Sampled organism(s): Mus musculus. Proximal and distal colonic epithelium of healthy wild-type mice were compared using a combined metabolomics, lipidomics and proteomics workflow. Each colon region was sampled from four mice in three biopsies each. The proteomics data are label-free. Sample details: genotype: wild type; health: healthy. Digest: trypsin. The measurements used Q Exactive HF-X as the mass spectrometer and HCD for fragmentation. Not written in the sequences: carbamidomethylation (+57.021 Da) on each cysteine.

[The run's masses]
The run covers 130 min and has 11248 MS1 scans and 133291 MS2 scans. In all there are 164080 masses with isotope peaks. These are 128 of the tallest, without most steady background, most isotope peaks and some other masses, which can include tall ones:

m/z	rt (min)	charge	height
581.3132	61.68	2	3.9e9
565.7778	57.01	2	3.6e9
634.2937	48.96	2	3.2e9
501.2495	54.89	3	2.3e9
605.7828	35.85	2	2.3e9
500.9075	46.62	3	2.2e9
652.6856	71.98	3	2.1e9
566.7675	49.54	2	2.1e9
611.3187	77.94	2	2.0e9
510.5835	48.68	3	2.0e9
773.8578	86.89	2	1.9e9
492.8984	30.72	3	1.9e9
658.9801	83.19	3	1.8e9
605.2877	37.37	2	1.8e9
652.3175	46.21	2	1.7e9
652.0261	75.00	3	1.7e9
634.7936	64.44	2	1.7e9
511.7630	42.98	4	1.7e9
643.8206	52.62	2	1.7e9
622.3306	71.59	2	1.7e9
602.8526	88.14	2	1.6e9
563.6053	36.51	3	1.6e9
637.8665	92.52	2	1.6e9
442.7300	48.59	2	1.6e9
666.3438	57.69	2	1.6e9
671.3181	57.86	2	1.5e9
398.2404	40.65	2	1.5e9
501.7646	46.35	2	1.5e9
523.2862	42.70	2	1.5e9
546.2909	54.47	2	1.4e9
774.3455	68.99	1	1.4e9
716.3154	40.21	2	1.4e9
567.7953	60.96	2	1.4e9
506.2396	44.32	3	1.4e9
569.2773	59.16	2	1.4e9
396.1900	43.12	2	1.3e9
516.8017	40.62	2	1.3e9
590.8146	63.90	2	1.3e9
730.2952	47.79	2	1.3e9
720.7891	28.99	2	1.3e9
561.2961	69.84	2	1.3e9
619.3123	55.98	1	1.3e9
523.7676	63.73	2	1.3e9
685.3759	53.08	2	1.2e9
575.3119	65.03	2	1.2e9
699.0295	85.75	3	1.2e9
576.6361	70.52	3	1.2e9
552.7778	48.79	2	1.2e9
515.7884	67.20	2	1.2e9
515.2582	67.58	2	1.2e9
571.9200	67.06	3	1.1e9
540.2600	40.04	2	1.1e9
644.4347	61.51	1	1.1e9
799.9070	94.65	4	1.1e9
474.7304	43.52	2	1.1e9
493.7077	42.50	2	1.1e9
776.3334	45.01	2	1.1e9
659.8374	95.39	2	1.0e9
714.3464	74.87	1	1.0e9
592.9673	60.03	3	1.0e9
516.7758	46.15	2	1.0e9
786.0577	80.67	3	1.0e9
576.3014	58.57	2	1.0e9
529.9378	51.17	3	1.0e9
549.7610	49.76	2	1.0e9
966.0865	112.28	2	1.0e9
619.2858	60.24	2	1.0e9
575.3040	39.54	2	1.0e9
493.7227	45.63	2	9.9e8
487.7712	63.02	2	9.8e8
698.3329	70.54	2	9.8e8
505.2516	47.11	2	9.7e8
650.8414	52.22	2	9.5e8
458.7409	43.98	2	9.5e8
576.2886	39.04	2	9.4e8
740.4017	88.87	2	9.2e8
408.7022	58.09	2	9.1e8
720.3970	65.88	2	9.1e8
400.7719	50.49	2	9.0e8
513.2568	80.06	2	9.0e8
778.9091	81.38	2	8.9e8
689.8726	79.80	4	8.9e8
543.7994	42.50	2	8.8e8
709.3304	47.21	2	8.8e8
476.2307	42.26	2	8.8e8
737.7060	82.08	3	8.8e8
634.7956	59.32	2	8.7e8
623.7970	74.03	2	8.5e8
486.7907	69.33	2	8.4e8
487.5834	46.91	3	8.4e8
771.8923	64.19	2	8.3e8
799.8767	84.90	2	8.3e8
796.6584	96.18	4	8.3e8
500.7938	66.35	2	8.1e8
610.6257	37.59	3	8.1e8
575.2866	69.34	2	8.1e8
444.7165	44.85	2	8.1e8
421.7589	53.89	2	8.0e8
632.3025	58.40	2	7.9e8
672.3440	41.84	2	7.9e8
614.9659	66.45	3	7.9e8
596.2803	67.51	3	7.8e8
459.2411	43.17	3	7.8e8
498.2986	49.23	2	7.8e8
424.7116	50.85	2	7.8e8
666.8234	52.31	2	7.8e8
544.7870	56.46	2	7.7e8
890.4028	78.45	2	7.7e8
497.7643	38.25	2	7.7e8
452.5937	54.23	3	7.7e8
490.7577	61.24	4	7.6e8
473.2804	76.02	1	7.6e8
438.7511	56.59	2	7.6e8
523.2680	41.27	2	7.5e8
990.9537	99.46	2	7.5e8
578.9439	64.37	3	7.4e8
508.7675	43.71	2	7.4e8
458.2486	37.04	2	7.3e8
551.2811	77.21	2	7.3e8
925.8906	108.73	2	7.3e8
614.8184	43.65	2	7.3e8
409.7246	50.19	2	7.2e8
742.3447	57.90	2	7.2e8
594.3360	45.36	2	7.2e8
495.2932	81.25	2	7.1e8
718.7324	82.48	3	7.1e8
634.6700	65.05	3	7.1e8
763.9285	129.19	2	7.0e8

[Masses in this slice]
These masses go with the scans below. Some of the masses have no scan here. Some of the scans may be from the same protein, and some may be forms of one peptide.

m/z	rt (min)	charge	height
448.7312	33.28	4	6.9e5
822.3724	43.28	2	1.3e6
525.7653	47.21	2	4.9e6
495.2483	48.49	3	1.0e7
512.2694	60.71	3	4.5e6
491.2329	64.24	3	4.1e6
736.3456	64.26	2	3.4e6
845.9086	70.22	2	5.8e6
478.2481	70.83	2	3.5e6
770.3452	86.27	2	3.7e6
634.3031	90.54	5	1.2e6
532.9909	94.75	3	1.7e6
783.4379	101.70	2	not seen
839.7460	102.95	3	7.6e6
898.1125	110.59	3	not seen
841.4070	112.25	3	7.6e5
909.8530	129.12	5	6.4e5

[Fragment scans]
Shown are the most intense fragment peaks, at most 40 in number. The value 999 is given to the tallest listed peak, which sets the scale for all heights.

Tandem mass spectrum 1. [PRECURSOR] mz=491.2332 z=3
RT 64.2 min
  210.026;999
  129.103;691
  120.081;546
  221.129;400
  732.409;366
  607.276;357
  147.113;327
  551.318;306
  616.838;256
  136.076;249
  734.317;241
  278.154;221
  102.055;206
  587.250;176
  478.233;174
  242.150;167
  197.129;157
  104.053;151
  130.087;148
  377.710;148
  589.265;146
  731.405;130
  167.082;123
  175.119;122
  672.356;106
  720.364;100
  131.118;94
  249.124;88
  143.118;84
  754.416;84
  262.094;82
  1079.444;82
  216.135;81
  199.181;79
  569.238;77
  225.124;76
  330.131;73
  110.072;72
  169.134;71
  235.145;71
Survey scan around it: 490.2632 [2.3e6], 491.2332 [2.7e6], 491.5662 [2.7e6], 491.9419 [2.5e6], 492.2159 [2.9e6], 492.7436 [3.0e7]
What it could be: {"EMSKEFIEAEMK": 0.90}
From: NAD(P) transhydrogenase, mitochondrial (Nnt, Q61941)
Peaks accounted for: a1 (102.055), imm(M) (104.053), imm(F) (120.081), y1-H2O (129.103), y1-NH3 (130.087), y1 (147.113), y2 (278.154), internal-EAE (330.131), y4 (478.233), b5-H2O (587.250), y5-H2O (589.265), y5 (607.276), y6 (720.364), b6-H2O (734.317)

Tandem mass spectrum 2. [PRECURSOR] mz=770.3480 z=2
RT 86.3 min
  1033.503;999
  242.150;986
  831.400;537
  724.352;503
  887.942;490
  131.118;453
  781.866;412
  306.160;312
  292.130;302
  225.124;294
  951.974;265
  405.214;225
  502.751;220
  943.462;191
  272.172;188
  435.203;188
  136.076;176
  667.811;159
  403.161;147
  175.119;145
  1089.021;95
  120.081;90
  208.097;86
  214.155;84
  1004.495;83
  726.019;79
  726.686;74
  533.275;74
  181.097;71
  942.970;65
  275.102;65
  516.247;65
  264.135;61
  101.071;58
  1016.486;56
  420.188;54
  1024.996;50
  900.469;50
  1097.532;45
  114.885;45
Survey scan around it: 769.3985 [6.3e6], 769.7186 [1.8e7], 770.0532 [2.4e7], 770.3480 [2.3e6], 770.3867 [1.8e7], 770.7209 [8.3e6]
What it could be: {"DDFDFGTMSHVIR": 0.60, "SSSSSSSSGSPSPSRR": 0.05, "anything else": 0.35}
More than one peptide fits the precursor and some of the fragments.
From: NAD(P) transhydrogenase, mitochondrial (Nnt, Q61941), if the peptide is right
Peaks accounted for under the best match: imm(F) (120.081), y1 (175.119), y8 (900.469)

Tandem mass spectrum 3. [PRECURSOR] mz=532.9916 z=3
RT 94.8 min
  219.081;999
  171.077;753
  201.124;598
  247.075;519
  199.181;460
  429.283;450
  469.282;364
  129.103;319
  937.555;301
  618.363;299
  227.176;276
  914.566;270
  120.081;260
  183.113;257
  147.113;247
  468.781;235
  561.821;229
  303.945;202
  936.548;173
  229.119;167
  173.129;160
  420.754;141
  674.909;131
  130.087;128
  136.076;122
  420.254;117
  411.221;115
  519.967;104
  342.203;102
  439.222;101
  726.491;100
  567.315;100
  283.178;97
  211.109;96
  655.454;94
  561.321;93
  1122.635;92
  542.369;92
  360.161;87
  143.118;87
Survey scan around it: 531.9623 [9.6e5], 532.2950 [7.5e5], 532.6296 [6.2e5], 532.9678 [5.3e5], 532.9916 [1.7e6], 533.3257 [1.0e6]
What it could be: {"EVDILISTALIPGKK": 0.99}
From: NAD(P) transhydrogenase, mitochondrial (Nnt, Q61941)
Peaks accounted for: y1-H2O (129.103), y1-NH3 (130.087), y1 (147.113), a2 (201.124), b2-H2O (211.109), b2 (229.119), internal-PGK (283.178), internal-DIL (342.203), y4 (429.283), b4-H2O (439.222), y5 (542.369), y6 (655.454), y7 (726.491), y9 (914.566)

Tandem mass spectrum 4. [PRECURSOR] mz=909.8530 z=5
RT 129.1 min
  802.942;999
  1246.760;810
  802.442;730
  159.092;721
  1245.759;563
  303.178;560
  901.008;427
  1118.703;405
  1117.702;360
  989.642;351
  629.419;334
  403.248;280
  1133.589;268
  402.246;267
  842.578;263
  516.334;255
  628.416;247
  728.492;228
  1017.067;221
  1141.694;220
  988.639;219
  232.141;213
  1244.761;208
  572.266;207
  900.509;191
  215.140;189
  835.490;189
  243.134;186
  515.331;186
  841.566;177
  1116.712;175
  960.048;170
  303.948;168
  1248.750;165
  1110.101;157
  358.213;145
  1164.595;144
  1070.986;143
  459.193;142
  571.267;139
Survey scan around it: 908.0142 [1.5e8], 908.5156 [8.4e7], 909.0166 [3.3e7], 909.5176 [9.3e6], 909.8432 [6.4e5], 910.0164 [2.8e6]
What it could be: {"SVNCDSQDPTVSHPEFLNLWWDTFTTNVLPLLQHHGLVK": 0.60, "anything else": 0.40}
From: Glycogenin-1 (Gyg1, Q9R062), if the peptide is right
Peaks accounted for: imm(W) (159.092), y20(3+) (802.442), y15(2+) (835.490), y16-NH3(2+) (900.509), y18(2+) (1017.067), b19(2+) (1070.986), y19(2+) (1110.101), y10 (1141.694)

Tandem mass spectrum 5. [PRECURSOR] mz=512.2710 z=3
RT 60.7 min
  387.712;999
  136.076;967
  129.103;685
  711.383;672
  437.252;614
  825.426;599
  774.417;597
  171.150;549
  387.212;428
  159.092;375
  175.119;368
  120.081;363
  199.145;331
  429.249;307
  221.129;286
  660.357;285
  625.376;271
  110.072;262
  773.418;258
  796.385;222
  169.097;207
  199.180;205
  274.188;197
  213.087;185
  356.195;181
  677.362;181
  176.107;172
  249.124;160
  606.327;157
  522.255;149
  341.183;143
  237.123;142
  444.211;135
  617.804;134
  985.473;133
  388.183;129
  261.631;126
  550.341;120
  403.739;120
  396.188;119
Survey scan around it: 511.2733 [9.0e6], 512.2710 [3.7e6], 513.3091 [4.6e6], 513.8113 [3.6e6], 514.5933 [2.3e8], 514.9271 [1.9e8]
What it could be: {"NTLRVDGDNIYVR": 0.90}
From: Band 4.1-like protein 2 (Epb41l2, O70318)
Peaks accounted for: imm(Y) (136.076), y1 (175.119), y2 (274.188), y3 (437.252), y4 (550.341), y11(2+) (660.357), b9 (985.473)

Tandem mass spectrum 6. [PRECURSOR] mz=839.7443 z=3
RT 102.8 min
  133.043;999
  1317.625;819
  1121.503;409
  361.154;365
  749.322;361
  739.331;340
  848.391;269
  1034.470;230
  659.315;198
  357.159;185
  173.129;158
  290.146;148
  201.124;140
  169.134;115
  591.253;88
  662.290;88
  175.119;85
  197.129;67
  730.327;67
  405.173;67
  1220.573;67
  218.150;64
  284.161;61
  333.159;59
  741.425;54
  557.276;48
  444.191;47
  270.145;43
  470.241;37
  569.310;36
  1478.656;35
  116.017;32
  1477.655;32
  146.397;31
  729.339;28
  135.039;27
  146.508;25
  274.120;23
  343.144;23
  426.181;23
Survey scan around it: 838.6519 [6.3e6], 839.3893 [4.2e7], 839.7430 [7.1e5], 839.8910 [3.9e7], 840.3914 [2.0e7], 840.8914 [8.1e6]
What it could be: {"TLGISPFHEFADVVFTANDSGHR": 0.60, "anything else": 0.40}
From: Transthyretin (Ttr, P07309), if the peptide is right
Peaks accounted for: y1 (175.119), b2-H2O (197.129), y12(2+) (659.315), y12 (1317.625)
Likely also present: SLCPVSWVSAWDDR (2+, m/z 839.39): b2 (201.124), y2 (290.146), b3 (361.154), y3 (405.173), b5 (557.276), y4 (591.253), y5 (662.290), y6 (749.322), y7 (848.391), y8 (1034.470), y9 (1121.503), y10 (1220.573), y12 (1477.655)

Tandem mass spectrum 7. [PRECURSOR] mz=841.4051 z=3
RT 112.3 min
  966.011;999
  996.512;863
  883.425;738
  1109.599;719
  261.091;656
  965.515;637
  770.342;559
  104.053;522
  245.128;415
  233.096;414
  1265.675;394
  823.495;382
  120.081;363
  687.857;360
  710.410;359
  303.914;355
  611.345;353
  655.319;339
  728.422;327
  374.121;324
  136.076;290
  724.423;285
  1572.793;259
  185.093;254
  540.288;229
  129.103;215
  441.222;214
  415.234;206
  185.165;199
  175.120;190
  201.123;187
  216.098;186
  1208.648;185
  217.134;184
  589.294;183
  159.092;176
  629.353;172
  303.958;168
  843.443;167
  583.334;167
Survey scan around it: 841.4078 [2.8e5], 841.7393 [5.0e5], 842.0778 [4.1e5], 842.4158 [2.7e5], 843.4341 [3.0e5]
What it could be: {"EMMSNPFLGSYGVIILDDVHER": 0.99}
From: Putative pre-mRNA-splicing factor ATP-dependent RNA helicase DHX32 (Dhx32, Q8BZS9)
Peaks accounted for: imm(M) (104.053), imm(F) (120.081), imm(Y) (136.076), y1 (175.120), internal-PF-CO (217.134), a2 (233.096), internal-PF (245.128), b2 (261.091), b3-H2O (374.121), internal-PFLG (415.234), y3 (441.222), y4 (540.288), y5 (655.319), y6 (770.342), y15(2+) (843.443), y7 (883.425), y17(2+) (965.515), y17(2+) 13C (966.011), y8 (996.512), y9 (1109.599), y10 (1208.648), y11 (1265.675), y14 (1572.793)

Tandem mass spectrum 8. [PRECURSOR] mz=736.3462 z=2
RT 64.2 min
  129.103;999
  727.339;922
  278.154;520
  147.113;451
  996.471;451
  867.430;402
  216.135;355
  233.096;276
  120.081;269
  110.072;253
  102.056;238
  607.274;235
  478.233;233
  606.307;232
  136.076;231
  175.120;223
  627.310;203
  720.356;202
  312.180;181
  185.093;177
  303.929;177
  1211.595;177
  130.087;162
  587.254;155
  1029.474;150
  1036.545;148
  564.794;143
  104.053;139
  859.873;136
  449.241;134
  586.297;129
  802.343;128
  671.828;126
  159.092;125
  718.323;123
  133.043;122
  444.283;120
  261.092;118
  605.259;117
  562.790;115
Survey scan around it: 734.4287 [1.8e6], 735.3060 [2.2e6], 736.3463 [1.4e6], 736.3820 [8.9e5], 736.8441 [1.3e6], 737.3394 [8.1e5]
Same neutral mass as scan 1, in a different charge state and at about the same time. Recurring here: that scan's y1, y2, y4, y5 and y6.
What it could be: {"EMSKEFIEAEMK": 0.99}
From: NAD(P) transhydrogenase, mitochondrial (Nnt, Q61941)
Peaks accounted for: a1 (102.056), imm(M) (104.053), imm(F) (120.081), y1-H2O (129.103), y1-NH3 (130.087), y1 (147.113), internal-SK (216.135), a2 (233.096), b2 (261.092), y2 (278.154), y4 (478.233), y9(2+) (562.790), b5-H2O (587.254), b5 (605.259), y10(2+) (606.307), y5 (607.274), y11(2+) (671.828), y6 (720.356), precursor-H2O(2+) (727.339), y7 (867.430), y8 (996.471), y10 (1211.595)

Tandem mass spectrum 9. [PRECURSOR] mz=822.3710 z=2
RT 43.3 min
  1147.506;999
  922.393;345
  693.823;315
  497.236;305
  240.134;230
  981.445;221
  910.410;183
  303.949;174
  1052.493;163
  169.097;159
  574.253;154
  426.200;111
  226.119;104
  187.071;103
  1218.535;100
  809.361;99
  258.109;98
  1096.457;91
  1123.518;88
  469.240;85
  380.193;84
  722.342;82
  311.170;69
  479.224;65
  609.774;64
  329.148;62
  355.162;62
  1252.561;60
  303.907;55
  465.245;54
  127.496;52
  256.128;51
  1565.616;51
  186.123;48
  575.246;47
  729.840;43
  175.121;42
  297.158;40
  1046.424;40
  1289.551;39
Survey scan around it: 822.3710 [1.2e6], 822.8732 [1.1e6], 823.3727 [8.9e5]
What it could be: {"GEAPAAPQPSMSSEER": 0.90}
From: Glycogenin-1 (Gyg1, Q9R062)
Peaks accounted for: internal-AP (169.097), y1 (175.121), b2 (187.071), internal-PQ (226.119), internal-APA (240.134), b3 (258.109), internal-APQ (297.158), internal-APAA (311.170), b4 (355.162), b5 (426.200), internal-PAAPQ (465.245), a6 (469.240), b6-H2O (479.224), b6 (497.236), y10(2+) (574.253), y11(2+) (609.774), y13(2+) (693.823), b8 (722.342), y8 (922.393), y10 (1147.506), y11 (1218.535)

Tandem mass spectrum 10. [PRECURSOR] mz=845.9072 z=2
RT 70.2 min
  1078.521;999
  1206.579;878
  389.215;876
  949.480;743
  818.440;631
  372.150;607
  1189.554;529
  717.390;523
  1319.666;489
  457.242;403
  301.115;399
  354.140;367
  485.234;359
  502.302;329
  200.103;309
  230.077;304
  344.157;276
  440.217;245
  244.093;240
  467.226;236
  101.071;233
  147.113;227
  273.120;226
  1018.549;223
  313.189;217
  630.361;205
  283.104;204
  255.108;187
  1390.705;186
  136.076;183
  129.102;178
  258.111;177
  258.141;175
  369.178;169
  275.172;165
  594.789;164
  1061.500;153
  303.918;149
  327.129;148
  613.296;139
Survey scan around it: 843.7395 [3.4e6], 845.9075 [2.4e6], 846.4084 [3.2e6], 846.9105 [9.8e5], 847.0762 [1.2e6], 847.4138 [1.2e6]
What it could be: {"GDGAALQEMTSQINQK": 0.99}
From: Pre-rRNA-processing protein TSR2 homolog (Tsr2, Q8C8T8)
Peaks accounted for: imm(Q) (101.071), y1-H2O (129.102), y1 (147.113), internal-GAA (200.103), b3 (230.077), internal-DGA (244.093), internal-QE (258.111), a4 (273.120), y2 (275.172), b4-H2O (283.104), b4 (301.115), internal-ALQ (313.189), a5 (344.157), b5-H2O (354.140), b5 (372.150), y3 (389.215), a6 (457.242), b6-H2O (467.226), b6 (485.234), y4 (502.302), y10-H2O(2+) (594.789), b7 (613.296), y5 (630.361), y6 (717.390), y7 (818.440), y8 (949.480), y9-NH3 (1061.500), y9 (1078.521), y10-NH3 (1189.554), y10 (1206.579), y11 (1319.666), y12 (1390.705)

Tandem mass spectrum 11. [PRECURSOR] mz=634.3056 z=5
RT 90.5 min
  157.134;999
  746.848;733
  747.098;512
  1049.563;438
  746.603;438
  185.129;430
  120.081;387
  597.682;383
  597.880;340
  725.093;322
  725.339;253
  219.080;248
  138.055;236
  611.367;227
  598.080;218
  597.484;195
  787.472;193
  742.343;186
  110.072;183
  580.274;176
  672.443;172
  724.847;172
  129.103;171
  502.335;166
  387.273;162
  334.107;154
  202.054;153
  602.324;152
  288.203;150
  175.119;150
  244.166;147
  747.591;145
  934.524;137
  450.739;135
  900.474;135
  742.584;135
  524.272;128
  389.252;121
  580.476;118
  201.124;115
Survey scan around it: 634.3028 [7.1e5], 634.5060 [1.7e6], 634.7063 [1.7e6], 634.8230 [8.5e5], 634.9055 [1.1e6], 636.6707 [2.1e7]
What it could be: {"AISPDKDNFHFEVKDDFDFGTMSHVIR": 0.90}
From: NAD(P) transhydrogenase, mitochondrial (Nnt, Q61941)
Peaks accounted for: imm(H) (110.072), imm(F) (120.081), a2 (157.134), y1 (175.119), b2 (185.129), a3 (244.166), y2 (288.203), y3 (387.273), y8(2+) (450.739), y9(2+) (524.272), y25(5+) (597.484), y25(5+) 13C (597.682), y25(5+) 13C2 (597.880), y25(5+) 13C3 (598.080), y5 (611.367), b13-NH3(2+) (742.343), y8 (900.474)

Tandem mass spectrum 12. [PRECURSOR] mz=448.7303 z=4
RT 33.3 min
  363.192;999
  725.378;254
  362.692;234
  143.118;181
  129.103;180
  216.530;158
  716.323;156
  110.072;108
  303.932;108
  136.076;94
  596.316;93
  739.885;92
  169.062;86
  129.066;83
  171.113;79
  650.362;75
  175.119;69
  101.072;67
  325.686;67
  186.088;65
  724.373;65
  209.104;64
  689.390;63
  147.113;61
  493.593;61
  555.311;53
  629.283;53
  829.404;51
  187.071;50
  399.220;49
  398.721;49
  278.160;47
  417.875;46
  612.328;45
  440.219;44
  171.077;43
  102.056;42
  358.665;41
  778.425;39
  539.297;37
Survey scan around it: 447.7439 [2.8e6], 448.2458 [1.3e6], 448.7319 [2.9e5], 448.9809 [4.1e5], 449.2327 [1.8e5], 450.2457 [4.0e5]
What it could be: {"GQGAPAREPVISSEEHK": 0.90}
From: Cilia- and flagella-associated protein 298 (Cfap298, Q8BL95)
Peaks accounted for: imm(Q) (101.072), imm(E) (102.056), imm(H) (110.072), y1-H2O (129.103), y1 (147.113), b2-NH3 (169.062), b2 (186.088), y6(2+) (358.665), y13(3+) (493.593), y6 (716.323), y13(2+) (739.885), y7 (829.404)

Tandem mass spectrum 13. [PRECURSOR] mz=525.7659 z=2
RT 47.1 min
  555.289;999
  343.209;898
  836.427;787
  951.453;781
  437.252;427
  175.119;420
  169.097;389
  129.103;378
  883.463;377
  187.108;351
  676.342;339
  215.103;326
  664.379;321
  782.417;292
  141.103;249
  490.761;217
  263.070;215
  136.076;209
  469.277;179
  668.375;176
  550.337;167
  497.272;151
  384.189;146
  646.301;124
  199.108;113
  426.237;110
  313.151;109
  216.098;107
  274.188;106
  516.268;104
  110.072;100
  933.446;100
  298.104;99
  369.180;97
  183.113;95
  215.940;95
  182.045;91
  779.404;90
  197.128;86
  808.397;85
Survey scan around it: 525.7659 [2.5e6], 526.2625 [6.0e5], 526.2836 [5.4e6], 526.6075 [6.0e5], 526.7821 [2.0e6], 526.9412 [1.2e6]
Relative to scan 5, the neutral mass is about 484.27 Da lighter. Shared peaks include that scan's y1, y2, y3 and y4.
What it could be: {"VDGDNIYVR": 0.99}
From: Band 4.1-like protein 2 (Epb41l2, O70318)
Peaks accounted for: imm(Y) (136.076), y1 (175.119), a2 (187.108), b2 (215.103), y2 (274.188), y3 (437.252), y4 (550.337), y5 (664.379), y6 (779.404), y7 (836.427), y8-H2O (933.446), y8 (951.453)
Likely also present: APTNLPDPAR (2+, m/z 526.28): b2 (169.097), y3 (343.209), b4 (384.189), b5 (497.272), y5 (555.289), y6 (668.375), y7 (782.417), y8 (883.463)

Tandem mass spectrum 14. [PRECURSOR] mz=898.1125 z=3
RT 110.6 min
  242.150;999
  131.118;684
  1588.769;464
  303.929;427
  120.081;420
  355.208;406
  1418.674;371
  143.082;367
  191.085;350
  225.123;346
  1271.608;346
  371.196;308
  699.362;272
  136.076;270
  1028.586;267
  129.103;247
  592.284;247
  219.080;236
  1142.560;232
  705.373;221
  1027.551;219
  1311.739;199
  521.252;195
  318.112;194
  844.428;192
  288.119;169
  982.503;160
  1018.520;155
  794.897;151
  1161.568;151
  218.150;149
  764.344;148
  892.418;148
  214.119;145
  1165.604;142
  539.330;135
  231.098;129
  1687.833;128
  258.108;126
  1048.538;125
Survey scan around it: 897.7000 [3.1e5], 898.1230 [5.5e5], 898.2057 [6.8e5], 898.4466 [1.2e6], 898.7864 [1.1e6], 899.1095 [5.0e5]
What it could be: {"LQEASEAYLVGLFEDTNLCAIHAK": 0.99}
From: Histone H3.3 (H3-3a, P84244) (or a close relative)
Peaks accounted for: imm(F) (120.081), y1-H2O (129.103), imm(Y) (136.076), y2 (218.150), b2-NH3 (225.123), b2 (242.150), internal-QE (258.108), internal-EAS (288.119), y3 (355.208), b3 (371.196), y5 (539.330), y6 (699.362), y14(2+) (794.897), y15(2+) (844.428), b8 (892.418), y17(2+) (982.503), y9 (1027.551), y10 (1142.560), b11 (1161.568), y11 (1271.608), y12 (1418.674), y14 (1588.769), y15 (1687.833)

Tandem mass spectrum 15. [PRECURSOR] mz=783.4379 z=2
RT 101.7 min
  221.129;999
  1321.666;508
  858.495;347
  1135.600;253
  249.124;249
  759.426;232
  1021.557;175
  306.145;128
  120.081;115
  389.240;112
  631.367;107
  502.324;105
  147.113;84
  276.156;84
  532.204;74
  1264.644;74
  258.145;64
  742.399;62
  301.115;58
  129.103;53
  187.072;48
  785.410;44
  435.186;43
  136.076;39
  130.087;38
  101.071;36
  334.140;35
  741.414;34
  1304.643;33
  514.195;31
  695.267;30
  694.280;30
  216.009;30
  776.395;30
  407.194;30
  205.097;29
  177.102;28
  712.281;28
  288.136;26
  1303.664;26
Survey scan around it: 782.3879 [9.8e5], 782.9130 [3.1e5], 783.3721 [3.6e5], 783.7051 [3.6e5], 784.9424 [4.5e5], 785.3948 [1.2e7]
What it could be: {"QLEERHLSAILEK": 0.90}
From: Golgb1 protein (Golgb1, B2RWW2)
Peaks accounted for: a1 (101.071), y1-H2O (129.103), y1-NH3 (130.087), y1 (147.113), y2-H2O (258.145), y2 (276.156), y3 (389.240), y4 (502.324)

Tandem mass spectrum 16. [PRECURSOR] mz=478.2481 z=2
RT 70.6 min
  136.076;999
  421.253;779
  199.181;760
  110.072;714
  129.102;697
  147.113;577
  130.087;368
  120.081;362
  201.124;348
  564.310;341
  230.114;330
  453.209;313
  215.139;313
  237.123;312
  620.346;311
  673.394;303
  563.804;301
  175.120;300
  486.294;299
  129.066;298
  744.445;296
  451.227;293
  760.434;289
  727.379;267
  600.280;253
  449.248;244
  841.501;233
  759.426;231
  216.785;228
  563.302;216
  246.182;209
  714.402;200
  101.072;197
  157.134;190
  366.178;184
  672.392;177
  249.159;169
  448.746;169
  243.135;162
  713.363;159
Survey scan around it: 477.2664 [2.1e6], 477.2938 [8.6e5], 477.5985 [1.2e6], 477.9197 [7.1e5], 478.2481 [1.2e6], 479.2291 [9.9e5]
What it could be: {"EVYLFER": 0.85, "EILFYDR": 0.05}
More than one peptide fits the precursor and some of the fragments.
From: Vacuolar protein sorting-associated protein 45 (Vps45, P97390)
Peaks accounted for under the best match: imm(F) (120.081), imm(Y) (136.076), y1 (175.120), a2 (201.124), y3 (451.227), y4 (564.310), y5 (727.379)

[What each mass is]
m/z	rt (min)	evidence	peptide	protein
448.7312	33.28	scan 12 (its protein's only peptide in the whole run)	GQGAPAREPVISSEEHK	Cfap298 (rests on one peptide)
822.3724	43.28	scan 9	GEAPAAPQPSMSSEER	Gyg1
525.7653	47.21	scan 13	VDGDNIYVR	Epb41l2
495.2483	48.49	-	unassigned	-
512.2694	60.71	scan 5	NTLRVDGDNIYVR	Epb41l2
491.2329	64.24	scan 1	EMSKEFIEAEMK	Nnt
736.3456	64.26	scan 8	EMSKEFIEAEMK	Nnt
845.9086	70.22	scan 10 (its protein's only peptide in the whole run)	GDGAALQEMTSQINQK	Tsr2 (rests on one peptide)
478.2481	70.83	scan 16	EVYLFER	Vps45
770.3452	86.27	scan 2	DDFDFGTMSHVIR (uncertain)	Nnt, if the peptide is right
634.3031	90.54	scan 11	AISPDKDNFHFEVKDDFDFGTMSHVIR	Nnt
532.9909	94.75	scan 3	EVDILISTALIPGKK	Nnt
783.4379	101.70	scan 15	QLEERHLSAILEK	Golgb1
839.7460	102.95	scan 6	TLGISPFHEFADVVFTANDSGHR (uncertain)	Ttr, if the peptide is right
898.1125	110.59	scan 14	LQEASEAYLVGLFEDTNLCAIHAK	H3-3a (or a close relative)
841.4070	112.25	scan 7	EMMSNPFLGSYGVIILDDVHER	Dhx32
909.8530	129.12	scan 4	SVNCDSQDPTVSHPEFLNLWWDTFTTNVLPLLQHHGLVK (uncertain)	Gyg1, if the peptide is right

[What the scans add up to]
- Scans 1, 3, 8 and 11: 3 peptides of NAD(P) transhydrogenase, mitochondrial (Nnt, Q61941). These scans cover residues 291-302, 310-324 and 398-424 of its 1086 residues. Scan 2 may belong here too.
- Scans 5 and 13: 2 peptides of Band 4.1-like protein 2 (Epb41l2, O70318). These scans cover residues 596-608 of its 988 residues.